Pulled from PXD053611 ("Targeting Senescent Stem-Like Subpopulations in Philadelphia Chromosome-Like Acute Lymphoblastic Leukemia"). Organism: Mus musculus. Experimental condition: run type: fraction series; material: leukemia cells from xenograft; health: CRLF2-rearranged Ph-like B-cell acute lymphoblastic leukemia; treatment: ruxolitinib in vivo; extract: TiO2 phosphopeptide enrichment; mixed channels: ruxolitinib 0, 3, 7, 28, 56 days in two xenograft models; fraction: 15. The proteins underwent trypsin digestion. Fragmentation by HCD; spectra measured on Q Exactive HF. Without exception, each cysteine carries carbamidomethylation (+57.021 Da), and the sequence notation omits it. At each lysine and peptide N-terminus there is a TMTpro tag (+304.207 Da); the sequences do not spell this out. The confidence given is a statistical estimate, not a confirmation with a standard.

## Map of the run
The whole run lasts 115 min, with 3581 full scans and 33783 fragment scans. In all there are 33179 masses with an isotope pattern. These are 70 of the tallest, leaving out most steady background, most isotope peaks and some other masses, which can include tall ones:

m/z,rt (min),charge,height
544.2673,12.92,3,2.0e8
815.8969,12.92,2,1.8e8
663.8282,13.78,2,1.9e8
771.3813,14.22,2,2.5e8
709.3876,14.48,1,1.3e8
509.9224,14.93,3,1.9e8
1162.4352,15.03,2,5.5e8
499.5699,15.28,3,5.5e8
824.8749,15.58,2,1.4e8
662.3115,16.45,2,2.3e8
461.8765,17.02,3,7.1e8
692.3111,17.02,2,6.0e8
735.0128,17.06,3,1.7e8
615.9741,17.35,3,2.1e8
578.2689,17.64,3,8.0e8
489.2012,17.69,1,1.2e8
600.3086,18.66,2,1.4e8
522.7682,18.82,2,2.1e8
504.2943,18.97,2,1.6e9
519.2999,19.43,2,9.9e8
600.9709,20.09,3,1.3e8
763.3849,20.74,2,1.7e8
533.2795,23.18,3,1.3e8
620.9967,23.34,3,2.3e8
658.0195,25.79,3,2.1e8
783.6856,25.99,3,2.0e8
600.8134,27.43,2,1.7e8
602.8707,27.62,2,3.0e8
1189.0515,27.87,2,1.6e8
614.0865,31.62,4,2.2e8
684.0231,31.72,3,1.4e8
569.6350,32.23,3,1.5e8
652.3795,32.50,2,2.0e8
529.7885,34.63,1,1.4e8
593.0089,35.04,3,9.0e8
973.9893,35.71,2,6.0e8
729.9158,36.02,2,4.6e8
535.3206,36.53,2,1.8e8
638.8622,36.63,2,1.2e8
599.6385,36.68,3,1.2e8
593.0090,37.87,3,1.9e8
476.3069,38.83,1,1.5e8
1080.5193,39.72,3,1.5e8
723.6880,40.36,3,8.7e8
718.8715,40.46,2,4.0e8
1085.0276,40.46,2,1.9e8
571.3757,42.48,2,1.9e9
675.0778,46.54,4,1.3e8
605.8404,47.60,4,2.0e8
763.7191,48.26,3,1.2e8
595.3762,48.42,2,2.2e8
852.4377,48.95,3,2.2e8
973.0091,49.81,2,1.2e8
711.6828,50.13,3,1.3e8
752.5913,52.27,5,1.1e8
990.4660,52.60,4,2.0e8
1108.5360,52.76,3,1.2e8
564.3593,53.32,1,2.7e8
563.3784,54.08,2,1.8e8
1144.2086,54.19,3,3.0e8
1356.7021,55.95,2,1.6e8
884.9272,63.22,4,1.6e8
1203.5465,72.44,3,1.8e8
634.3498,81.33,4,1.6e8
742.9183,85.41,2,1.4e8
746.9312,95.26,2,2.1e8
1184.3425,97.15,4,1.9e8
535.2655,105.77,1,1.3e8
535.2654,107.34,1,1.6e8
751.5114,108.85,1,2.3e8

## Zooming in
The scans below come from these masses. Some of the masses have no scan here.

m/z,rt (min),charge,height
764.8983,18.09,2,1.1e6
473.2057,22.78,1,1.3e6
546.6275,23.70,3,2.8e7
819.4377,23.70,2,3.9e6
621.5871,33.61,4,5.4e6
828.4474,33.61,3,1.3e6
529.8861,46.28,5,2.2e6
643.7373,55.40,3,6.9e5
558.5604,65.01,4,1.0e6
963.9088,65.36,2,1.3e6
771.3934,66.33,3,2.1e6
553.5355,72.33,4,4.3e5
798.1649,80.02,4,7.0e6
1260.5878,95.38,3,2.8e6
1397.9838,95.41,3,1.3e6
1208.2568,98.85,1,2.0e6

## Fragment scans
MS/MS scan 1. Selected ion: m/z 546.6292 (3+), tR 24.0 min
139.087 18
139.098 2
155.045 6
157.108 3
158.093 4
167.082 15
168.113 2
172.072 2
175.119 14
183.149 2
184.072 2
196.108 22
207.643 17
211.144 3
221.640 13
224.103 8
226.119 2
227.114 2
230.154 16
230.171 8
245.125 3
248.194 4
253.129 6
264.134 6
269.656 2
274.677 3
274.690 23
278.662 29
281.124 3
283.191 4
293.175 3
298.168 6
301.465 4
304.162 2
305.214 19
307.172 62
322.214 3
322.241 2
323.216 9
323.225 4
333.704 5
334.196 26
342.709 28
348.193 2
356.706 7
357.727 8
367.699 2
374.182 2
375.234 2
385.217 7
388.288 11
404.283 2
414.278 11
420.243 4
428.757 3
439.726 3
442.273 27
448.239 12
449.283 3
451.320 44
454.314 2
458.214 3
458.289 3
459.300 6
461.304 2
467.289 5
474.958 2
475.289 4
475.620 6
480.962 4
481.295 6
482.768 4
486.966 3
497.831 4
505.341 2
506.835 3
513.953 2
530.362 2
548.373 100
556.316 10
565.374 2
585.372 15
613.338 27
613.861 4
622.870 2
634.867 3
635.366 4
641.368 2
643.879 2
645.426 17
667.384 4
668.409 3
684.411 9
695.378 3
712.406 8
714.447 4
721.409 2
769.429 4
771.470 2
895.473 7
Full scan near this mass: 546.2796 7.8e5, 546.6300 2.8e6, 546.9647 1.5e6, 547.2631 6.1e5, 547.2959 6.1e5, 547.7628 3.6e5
Possible peptides: {"HNGVGGS(ph)PPK": "99%"}
Peak assignments: y2 (548.373), b3 2+ (307.172), y1 (451.320), b2 2+ (278.662), b3 (613.338), b1 (442.273), y2 2+ (274.690), intact tag (305.214), y3 (645.426), b1 2+ (221.640), b7-H3PO4 2+ (448.239), a1 (414.278), b2 (556.316), a4 (684.411), y3 2+ (323.216), y4-H3PO4 2+ (357.727), b4 (712.406), b4 2+ (356.706), b7-H3PO4 (895.473), b5 2+ (385.217), b3-H2O 2+ (298.168), b5 (769.429), y4-H3PO4 (714.447), b4-NH3 (695.378), y2-H2O (530.362), y5-H3PO4 (771.470), int. NG (172.072), b2-H2O 2+ (269.656), b4-NH3 2+ (348.193)

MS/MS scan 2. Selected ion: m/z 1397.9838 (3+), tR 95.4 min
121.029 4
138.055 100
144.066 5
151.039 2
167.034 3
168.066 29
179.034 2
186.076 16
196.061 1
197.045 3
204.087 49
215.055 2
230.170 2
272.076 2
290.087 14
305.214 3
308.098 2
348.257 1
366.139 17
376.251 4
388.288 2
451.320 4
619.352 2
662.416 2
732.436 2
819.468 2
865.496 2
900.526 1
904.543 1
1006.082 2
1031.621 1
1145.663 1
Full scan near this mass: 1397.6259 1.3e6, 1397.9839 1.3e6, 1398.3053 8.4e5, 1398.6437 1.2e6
Possible peptides: unassigned

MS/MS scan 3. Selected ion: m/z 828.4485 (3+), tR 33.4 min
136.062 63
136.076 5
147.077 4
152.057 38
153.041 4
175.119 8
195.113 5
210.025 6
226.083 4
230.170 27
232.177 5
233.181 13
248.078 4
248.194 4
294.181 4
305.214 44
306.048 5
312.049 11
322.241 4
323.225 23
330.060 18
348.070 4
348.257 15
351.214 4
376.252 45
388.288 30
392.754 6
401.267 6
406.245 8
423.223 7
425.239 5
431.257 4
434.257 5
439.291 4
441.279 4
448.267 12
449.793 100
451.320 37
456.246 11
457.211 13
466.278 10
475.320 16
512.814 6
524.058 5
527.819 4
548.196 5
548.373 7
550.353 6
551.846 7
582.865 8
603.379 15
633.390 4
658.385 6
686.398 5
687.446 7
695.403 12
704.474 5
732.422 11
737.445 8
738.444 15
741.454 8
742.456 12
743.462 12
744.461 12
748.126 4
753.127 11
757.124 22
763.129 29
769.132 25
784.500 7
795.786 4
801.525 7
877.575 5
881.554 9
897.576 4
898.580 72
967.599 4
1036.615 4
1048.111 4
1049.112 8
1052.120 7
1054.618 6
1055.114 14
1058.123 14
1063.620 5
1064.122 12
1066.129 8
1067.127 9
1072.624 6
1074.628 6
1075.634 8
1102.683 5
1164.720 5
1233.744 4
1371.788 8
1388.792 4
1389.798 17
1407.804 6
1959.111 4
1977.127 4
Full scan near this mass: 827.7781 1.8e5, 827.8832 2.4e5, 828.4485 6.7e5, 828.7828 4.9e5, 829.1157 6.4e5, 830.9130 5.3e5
Possible peptides: {"AVQEKS(ph)SS(ph)PPPRK": "95%"}
Peak assignments: y5 2+ (449.793), y5 (898.580), b1 (376.252), intact tag (305.214), y1 (451.320), b2 (475.320), b3 (603.379), a1 (348.257), int. PPPR (448.267), b4 (732.422), y5-NH3 (881.554), b5 2+ (582.865), y4 (801.525), y3-NH3 (687.446), y4-NH3 (784.500), y4-NH3 2+ (392.754), y4 2+ (401.267), y3 (704.474), b5 (1164.720), int. PPR (351.214), b6-H3PO4 (1233.744), y5-NH3 2+ (441.279), y6-H3PO4 (967.599), y7-H3PO4 2+ (527.819), parent-H3PO4 3+ (795.786)

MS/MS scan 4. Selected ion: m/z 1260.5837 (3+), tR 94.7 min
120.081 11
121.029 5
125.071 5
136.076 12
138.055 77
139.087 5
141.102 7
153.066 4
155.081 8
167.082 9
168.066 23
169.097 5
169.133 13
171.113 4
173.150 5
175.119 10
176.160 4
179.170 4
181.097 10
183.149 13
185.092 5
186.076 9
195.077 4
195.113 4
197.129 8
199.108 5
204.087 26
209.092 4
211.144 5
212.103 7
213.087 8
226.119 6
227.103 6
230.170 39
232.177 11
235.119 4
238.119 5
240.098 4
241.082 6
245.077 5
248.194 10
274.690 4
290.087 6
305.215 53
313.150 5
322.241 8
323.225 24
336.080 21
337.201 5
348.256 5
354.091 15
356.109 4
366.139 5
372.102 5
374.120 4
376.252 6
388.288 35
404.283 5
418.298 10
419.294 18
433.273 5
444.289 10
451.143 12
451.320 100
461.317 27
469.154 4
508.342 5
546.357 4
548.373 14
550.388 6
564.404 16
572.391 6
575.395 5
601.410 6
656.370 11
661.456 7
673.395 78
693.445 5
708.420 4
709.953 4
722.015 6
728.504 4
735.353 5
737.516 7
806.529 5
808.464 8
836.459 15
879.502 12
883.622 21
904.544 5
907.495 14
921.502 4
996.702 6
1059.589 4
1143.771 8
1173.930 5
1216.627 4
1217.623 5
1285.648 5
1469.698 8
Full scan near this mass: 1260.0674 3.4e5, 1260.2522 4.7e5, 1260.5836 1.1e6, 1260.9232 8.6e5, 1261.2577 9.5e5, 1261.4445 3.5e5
Possible peptides: {"RPDYAPM(ox)ES(ph)S(ph)DEEDEEFQFIKK as its M+1 isotope": "75%", "RPDYAPM(ox)ES(ph)S(ph)DEEDEEFQ(deam)FIKK": "10%", "RPDYAP(ox)MES(ph)S(ph)DEEDEEFQFIKK as its M+1 isotope": "5%"}
Peak assignments for the first candidate: y1 (451.320), b3 (673.395), intact tag (305.215), b1 (461.317), y2 (883.622), b4 (836.459), b5 (907.495), a5 (879.502), Imm-Y (136.076), b3-NH3 (656.370), Imm-F (120.081), y4 (1143.771), a4 (808.464), y3 (996.702), y4 2+ (572.391), b3 2+ (337.201), b8-CH4SO iso1 (1217.623), y6 2+ (709.953), int. DEE (374.120), b8-CH4SO (1216.627), int. DEE-H2O (356.109)

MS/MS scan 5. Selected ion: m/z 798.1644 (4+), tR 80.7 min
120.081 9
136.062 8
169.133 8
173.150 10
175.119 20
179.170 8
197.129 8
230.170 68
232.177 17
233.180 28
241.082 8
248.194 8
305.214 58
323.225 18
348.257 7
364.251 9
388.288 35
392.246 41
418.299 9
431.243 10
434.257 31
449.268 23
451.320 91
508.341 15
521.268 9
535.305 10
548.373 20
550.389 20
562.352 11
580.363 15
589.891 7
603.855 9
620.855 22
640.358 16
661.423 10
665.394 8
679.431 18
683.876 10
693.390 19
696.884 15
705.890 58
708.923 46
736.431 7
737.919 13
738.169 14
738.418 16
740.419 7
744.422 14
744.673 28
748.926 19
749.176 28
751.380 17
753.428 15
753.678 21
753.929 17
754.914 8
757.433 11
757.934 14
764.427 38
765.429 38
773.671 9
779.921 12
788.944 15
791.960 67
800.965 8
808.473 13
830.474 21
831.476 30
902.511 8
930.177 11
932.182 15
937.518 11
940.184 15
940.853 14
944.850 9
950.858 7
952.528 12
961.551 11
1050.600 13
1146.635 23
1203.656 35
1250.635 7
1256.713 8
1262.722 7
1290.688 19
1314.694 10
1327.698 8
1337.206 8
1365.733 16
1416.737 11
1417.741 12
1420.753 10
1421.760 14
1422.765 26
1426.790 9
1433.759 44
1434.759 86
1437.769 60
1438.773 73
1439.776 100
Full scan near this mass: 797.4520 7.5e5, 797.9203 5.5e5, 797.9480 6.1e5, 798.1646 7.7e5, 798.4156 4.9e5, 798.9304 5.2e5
Possible peptides: no peptide assigned

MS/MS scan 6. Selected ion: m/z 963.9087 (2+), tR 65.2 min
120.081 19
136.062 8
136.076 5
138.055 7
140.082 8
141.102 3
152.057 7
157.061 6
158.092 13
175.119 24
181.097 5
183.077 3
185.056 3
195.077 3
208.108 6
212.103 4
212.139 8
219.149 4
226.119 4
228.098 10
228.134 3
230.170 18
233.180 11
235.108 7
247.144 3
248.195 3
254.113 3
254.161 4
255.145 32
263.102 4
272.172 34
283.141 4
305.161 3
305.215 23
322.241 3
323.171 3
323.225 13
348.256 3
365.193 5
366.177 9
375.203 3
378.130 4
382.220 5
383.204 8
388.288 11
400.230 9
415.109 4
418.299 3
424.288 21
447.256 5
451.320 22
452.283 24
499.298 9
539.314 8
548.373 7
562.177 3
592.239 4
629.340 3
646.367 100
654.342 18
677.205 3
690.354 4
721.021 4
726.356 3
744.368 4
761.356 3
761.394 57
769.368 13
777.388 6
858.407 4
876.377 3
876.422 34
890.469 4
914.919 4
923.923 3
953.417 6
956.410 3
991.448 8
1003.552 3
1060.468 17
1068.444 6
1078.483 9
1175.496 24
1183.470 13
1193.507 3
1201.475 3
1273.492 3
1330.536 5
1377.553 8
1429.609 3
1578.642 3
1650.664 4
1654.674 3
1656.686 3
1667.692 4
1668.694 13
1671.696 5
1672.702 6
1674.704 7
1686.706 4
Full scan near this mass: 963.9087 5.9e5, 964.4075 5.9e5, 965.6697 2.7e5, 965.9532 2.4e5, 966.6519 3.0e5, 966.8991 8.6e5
Possible peptides: {"FSDDS(ph)DDDFVQPR": "99%"}
Peak assignments: y5 (646.367), y6 (761.394), y7 (876.422), y2 (272.172), y2-NH3 (255.145), y10-H3PO4 (1175.496), b1 (452.283), y1 (175.119), intact tag (305.215), a1 (424.288), Imm-F (120.081), b3 (654.342), y9-H3PO4 (1060.468), y1-NH3 (158.092), b8-H3PO4 (1183.470), b4 (769.368), y4 (499.298), y3 (400.230), y3-NH3 (383.204), y8 (991.448), y12-H3PO4 (1377.553), b2 (539.314), int. DF-CO (235.108), b6-H3PO4 (953.417), b7-H3PO4 (1068.444), y3-H2O (382.220), b9-H3PO4 (1330.536), int. DDF (378.130), int. QP (226.119), int. DF (263.102), parent-H3PO4 2+ (914.919), y6-NH3 (744.368), y7-H2O (858.407), y2-H2O (254.161), int. FV-CO (219.149), int. FVQ (375.203), y5-NH3 (629.340), int. VQ (228.134), b10-H3PO4 (1429.609), int. FV (247.144)

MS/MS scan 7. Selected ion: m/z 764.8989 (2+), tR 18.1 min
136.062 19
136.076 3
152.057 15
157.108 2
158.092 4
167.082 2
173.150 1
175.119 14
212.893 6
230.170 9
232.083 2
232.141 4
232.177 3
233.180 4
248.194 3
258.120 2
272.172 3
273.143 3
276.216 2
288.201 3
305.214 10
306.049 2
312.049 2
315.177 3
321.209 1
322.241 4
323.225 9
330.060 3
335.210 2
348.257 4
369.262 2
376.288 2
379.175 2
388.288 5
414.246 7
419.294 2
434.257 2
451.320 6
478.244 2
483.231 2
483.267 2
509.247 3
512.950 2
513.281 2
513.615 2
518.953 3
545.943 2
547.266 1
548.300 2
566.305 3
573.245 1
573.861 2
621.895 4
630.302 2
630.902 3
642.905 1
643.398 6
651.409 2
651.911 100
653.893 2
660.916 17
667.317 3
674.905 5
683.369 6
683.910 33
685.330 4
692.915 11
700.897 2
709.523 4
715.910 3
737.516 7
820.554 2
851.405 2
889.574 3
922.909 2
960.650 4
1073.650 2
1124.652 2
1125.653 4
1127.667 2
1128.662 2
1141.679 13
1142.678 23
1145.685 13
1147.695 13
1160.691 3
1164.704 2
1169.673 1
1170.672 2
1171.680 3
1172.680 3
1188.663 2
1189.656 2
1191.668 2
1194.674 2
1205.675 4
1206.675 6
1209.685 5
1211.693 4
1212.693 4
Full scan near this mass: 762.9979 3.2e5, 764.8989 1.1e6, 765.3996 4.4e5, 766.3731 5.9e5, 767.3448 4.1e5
Possible peptides: {"KM(ox)S(ph)VM(ox)GR": "90%"}
Peak assignments: y1 (175.119), intact tag (305.214), y4-CH4SO (414.246), b1 (737.516), y2 (232.141), a1 (709.523), y1-NH3 (158.092), parent-H3PO4 2+ (715.910), y3-CH4SO (315.177), b2-CH4SO (820.554), y1-H2O (157.108), y4 (478.244), y3 (379.175), y5-H3PO4 (547.266)

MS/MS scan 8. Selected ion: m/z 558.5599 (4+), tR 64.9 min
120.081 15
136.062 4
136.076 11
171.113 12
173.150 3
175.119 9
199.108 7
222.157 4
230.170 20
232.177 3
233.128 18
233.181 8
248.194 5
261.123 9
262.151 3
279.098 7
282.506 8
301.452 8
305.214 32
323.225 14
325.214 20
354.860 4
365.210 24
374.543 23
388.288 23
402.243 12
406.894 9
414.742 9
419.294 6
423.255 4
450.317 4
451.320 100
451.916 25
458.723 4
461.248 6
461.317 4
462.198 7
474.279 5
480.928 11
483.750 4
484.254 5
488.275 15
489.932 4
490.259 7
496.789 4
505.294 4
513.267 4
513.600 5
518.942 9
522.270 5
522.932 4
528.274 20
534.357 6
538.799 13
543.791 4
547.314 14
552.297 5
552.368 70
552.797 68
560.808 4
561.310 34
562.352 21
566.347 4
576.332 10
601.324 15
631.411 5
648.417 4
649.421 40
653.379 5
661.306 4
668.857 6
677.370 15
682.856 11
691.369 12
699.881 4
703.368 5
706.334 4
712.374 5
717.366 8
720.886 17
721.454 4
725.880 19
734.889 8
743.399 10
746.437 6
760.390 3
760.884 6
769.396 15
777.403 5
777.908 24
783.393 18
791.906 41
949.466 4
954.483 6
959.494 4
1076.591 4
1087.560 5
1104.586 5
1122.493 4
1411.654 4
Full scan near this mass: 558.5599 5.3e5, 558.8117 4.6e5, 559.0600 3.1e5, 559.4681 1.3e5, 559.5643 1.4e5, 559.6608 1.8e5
Possible peptides: {"RGGNRFEPYSNPTK": "99%"}
Peak assignments: y1 (451.320), y2 (552.368), b7-NH3 2+ (552.797), b11 2+ (791.906), y3 (649.421), b7 2+ (561.310), intact tag (305.214), b7 3+ (374.543), b11 3+ (528.274), y3 2+ (325.214), b10-H2O 2+ (725.880), b11-NH3 2+ (783.393), int. PY-CO (233.128), b6-NH3 2+ (488.275), Imm-F (120.081), b8-NH3 2+ (601.324), int. PT-CO (171.113), b9 2+ (691.369), b9-NH3 2+ (682.856), Imm-Y (136.076), b5-NH3 2+ (414.742), int. PY (261.123), b8 3+ (406.894), b10 2+ (734.889), b5 3+ (282.506), int. PYSN (462.198), b10 3+ (490.259), int. PT (199.108), b9 3+ (461.248), y2-H2O (534.357), y4-NH3 (746.437), y3-H2O (631.411), b7-NH3 (1104.586), b5 2+ (423.255), b1 (461.317), b6 2+ (496.789)

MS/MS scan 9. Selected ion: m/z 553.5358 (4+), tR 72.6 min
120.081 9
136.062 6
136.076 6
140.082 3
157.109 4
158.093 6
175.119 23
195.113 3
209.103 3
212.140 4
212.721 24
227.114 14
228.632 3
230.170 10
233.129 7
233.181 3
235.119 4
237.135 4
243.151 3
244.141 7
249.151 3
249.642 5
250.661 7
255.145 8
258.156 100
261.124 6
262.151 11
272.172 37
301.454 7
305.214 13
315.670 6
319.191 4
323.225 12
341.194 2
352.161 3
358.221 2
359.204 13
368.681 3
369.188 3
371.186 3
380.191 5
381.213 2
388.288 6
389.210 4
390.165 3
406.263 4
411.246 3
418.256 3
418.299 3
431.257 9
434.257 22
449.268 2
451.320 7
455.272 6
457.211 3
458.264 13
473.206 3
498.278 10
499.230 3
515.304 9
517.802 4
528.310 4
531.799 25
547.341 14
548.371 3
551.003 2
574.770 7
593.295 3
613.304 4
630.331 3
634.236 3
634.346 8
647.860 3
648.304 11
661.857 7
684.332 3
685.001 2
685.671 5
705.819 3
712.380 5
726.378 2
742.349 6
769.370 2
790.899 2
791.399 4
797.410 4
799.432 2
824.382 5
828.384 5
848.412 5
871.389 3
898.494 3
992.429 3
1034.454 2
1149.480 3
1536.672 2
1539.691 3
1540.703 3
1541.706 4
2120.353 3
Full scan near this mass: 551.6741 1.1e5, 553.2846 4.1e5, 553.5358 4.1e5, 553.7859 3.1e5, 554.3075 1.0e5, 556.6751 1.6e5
Possible peptides: {"ELPRDFPYEEDSRPR as its M+1 isotope": "99%"}
Peak assignments: y4 2+ (258.156), y2 (272.172), b6 2+ (531.799), y1 (175.119), b1 (434.257), b2 (547.341), intact tag (305.214), b5 2+ (458.264), y10 2+ (648.304), y4-NH3 (498.278), y4 (515.304), Imm-F (120.081), y2-NH3 (255.145), int. PY-CO (233.129), b8 2+ (661.857), int. SR (244.141), y9 2+ (574.770), Imm-Y (136.076), y5 2+ (315.670), int. PY (261.124), y6-NH3 (742.349), y1-NH3 (158.093), y6 2+ (380.191), b11 2+ (848.412), y4-NH3 2+ (249.642), y5-NH3 (613.304), y1-H2O (157.109), a1 (406.263), b10 2+ iso1 (791.399), int. PYE (390.165), y6-H2O 2+ (371.186), int. PYEED (634.236), int. PRD (369.188), y4-H2O 2+ (249.151), y5 (630.331), b5-NH3 (898.494), y3-NH3 (411.246), y7-NH3 (871.389), y11 2+ (705.819), int. SRP (341.194), y8-NH3 (1034.454), b10 2+ (790.899), b9 2+ (726.378)

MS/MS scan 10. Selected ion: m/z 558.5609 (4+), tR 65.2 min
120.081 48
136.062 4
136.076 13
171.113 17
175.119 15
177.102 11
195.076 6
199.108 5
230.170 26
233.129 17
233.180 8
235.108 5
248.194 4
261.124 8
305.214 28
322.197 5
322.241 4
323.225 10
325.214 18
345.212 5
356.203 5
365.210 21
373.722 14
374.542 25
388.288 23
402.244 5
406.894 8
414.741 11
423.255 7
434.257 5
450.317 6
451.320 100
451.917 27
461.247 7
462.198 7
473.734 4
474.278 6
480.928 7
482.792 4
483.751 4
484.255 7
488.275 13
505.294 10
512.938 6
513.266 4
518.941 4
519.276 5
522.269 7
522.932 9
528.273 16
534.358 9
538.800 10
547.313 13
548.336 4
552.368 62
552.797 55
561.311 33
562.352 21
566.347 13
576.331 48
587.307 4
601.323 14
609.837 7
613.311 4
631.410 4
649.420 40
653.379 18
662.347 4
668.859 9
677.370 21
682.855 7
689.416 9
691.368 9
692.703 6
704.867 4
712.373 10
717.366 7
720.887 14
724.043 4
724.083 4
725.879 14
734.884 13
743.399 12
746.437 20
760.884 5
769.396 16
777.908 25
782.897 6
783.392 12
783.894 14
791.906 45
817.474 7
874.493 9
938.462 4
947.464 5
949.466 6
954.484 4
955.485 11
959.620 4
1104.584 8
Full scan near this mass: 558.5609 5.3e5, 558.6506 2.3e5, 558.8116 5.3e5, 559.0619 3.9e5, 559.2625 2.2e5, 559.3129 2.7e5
The same precursor as scan 8 and at about the same time. Shared peaks include that scan's b9 3+, b10 2+, b11 2+, b11 3+, y1, y2, y3 and y3 2+.
Possible peptides: {"RGGNRFEPYSNPTK": "99%"}
Peak assignments: y1 (451.320), y2 (552.368), b7-NH3 2+ (552.797), Imm-F (120.081), b11 2+ (791.906), y3 (649.420), b7 2+ (561.311), intact tag (305.214), b7 3+ (374.542), y4-NH3 (746.437), y3 2+ (325.214), int. PT-CO (171.113), int. PY-CO (233.129), b11 3+ (528.273), y4-NH3 2+ (373.722), b8-NH3 2+ (601.323), b11-NH3 2+ iso1 (783.894), b10-H2O 2+ (725.879), b6-NH3 2+ (488.275), Imm-Y (136.076), b10 2+ (734.884), b11-NH3 2+ (783.392), b5-NH3 2+ (414.741), y2-H2O (534.358), b9 2+ (691.368), b7-NH3 (1104.584), int. PY (261.124), b8 3+ (406.894), b5 2+ (423.255), b9 3+ (461.247), int. PYSN (462.198), b8 2+ (609.837), b9-NH3 2+ (682.855), b11-H2O 2+ (782.897), int. PT (199.108), y3-H2O (631.410)

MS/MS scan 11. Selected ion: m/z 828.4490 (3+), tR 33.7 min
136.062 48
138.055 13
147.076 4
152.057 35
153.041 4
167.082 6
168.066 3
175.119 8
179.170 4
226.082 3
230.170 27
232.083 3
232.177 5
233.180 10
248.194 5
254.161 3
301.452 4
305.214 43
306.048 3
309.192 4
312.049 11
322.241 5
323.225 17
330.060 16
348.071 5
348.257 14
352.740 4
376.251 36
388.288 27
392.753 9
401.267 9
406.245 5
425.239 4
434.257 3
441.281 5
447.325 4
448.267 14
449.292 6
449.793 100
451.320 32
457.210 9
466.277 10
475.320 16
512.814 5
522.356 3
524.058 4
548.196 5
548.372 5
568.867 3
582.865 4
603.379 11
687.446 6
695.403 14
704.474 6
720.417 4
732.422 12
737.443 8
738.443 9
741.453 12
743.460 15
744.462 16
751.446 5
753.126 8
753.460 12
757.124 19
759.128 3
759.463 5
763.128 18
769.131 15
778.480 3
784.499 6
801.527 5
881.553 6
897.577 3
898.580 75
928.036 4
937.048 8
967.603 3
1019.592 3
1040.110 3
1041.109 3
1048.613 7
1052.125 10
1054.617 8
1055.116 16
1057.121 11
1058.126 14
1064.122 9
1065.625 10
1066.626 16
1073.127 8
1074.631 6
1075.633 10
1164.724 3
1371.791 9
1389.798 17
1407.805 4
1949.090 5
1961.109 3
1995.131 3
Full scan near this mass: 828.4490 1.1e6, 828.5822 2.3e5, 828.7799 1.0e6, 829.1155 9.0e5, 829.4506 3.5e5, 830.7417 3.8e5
The same precursor as scan 3 and at about the same time. Recurring here: scan 3's b5, b5 2+, y1, y3, y4, y4 2+, y5 and y5 2+.
Possible peptides: {"AVQEKS(ph)SS(ph)PPPRK": "90%", "AVQEKSS(ph)S(ph)PPPRK": "5%"}
Peak assignments for the first candidate: y5 2+ (449.793), y5 (898.580), intact tag (305.214), b1 (376.251), y1 (451.320), b2 (475.320), int. PPPR (448.267), a1 (348.257), b4 (732.422), b3 (603.379), y4-NH3 2+ (392.753), y4 2+ (401.267), y4-NH3 (784.499), y3 (704.474), y5-NH3 (881.553), y3-NH3 (687.446), y4 (801.527), y5-NH3 2+ (441.281), b5 2+ (582.865), a2 (447.325), y3 2+ (352.740), y6-H3PO4 (967.603), b5 (1164.724)

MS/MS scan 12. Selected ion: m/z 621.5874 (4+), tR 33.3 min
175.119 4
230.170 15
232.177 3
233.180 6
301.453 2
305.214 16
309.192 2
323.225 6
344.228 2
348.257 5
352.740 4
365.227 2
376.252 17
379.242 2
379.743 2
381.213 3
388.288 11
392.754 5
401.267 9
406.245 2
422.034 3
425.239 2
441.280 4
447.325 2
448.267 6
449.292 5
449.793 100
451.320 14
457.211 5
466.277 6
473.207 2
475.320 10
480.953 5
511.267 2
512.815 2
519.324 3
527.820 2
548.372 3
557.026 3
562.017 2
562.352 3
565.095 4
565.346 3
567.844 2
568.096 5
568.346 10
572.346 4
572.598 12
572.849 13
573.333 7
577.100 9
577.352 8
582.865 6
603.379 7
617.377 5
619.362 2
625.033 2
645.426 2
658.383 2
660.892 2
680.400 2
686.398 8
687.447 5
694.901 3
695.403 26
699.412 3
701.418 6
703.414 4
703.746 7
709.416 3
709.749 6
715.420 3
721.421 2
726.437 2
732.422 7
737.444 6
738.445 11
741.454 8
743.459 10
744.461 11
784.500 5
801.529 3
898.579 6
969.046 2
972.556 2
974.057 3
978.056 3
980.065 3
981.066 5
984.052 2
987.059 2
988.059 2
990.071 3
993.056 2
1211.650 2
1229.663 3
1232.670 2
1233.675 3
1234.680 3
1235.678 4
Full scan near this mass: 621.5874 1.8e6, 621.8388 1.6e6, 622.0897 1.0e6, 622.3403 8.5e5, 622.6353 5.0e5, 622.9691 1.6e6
Same neutral mass as scan 3, at another charge and at about the same time. The peaks in common include scan 3's b3, b4, b5 2+, y1, y4, y4 2+, y5 and y5 2+.
Possible peptides: {"AVQEKS(ph)SS(ph)PPPRK": "95%"}
Peak assignments: y5 2+ (449.793), b1 (376.252), intact tag (305.214), y1 (451.320), b2 (475.320), y4 2+ (401.267), b4 (732.422), b3 (603.379), b5 2+ (582.865), y5 (898.579), int. PPPR (448.267), y4-NH3 2+ (392.754), a1 (348.257), b6-H3PO4 2+ (617.377), y3-NH3 (687.447), y4-NH3 (784.500), y5-NH3 2+ (441.280), y3 2+ (352.740), y4 (801.529), int. S(ph)SS(ph) (422.034), b7-H3PO4 2+ (660.892), y7-H3PO4 2+ (527.820), y3-NH3 2+ (344.228), a2 (447.325)

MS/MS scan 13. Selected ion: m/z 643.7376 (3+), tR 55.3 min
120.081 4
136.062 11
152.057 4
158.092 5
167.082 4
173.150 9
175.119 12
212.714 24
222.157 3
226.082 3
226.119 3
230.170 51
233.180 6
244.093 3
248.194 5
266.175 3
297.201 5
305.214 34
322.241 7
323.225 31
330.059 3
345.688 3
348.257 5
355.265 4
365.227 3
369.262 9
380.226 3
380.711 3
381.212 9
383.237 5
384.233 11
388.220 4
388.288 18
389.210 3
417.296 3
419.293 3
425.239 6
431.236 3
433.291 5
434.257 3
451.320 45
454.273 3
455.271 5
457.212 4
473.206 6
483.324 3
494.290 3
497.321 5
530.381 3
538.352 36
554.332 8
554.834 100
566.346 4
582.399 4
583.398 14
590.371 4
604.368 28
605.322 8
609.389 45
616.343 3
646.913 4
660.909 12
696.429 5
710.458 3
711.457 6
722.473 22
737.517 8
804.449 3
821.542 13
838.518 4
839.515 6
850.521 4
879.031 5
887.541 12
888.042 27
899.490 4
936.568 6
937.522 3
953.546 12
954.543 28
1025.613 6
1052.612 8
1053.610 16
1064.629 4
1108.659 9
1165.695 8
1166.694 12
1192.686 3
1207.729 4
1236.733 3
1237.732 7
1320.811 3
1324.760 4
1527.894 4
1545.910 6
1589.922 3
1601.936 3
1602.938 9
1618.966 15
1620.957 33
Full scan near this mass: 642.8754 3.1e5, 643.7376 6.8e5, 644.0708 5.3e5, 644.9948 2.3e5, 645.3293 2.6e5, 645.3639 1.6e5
Possible peptides: {"KQQDVIASK": "99%"}
Peak assignments: b4 2+ (554.834), y1 (451.320), y3 (609.389), y2 (538.352), intact tag (305.214), b5 2+ (604.368), y4 (722.473), y5 (821.542), b6 2+ (660.909), b4 (1108.659), b1 2+ (369.262), b1 (737.517), y6 (936.568), b3 2+ (497.321), b7 2+ (696.429), b2 2+ (433.291), b5 (1207.729), y7 (1064.629), b6 (1320.811), y8 (1192.686)

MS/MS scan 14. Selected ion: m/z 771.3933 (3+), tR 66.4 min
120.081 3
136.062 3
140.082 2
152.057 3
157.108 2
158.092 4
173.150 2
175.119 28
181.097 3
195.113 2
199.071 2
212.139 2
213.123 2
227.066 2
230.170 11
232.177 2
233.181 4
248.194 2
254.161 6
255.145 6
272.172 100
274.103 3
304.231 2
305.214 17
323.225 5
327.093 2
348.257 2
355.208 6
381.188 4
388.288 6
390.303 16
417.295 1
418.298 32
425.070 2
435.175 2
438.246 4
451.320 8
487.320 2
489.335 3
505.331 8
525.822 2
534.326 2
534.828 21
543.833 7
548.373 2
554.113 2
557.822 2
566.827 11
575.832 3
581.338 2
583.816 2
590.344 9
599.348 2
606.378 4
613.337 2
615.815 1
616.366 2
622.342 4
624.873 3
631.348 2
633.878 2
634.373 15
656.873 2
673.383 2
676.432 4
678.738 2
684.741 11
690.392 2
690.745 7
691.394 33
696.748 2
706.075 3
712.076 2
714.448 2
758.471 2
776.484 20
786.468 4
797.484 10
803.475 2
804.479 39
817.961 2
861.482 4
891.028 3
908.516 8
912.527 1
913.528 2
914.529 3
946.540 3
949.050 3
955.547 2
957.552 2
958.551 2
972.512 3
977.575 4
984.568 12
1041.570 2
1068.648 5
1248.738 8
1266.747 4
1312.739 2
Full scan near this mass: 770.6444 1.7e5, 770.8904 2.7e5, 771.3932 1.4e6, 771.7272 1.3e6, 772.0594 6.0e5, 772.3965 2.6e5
Possible peptides: {"ISEGLPT(ph)PTKM(ox)T(ph)PR": "98%"}
Peak assignments: y2 (272.172), b5 (804.479), b4 (691.394), b1 (418.298), y1 (175.119), a5 (776.484), intact tag (305.214), a1 (390.303), b3 (634.373), b7-H3PO4 (984.568), y7-H3PO4 2+ (566.827), b2 (505.331), y2-H2O (254.161), y2-NH3 (255.145), y3-H3PO4 (355.208), y1-NH3 (158.092), a3 (606.378), b5-H2O (786.468), int. SEG (274.103), b2-H2O (487.320), b3-H2O (616.366), y1-H2O (157.108), y3-H2O (435.175), b4-H2O (673.383), y7-CH4SO 2+ (583.816), y7 2+ (615.815)

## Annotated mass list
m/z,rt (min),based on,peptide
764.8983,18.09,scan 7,KM(ox)S(ph)VM(ox)GR
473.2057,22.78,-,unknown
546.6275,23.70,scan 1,HNGVGGS(ph)PPK
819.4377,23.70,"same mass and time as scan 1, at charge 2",HNGVGGS(ph)PPK
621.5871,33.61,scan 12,AVQEKS(ph)SS(ph)PPPRK
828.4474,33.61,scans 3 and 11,AVQEKS(ph)SS(ph)PPPRK
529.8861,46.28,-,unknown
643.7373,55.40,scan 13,KQQDVIASK
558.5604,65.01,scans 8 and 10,RGGNRFEPYSNPTK
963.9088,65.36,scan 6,FSDDS(ph)DDDFVQPR
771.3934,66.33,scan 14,ISEGLPT(ph)PTKM(ox)T(ph)PR
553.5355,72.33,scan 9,ELPRDFPYEEDSRPR as its M+1 isotope
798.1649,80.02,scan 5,unknown
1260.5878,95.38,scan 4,RPDYAPM(ox)ES(ph)S(ph)DEEDEEFQFIKK as its M+1 isotope (modification uncertain)
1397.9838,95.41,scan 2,unknown
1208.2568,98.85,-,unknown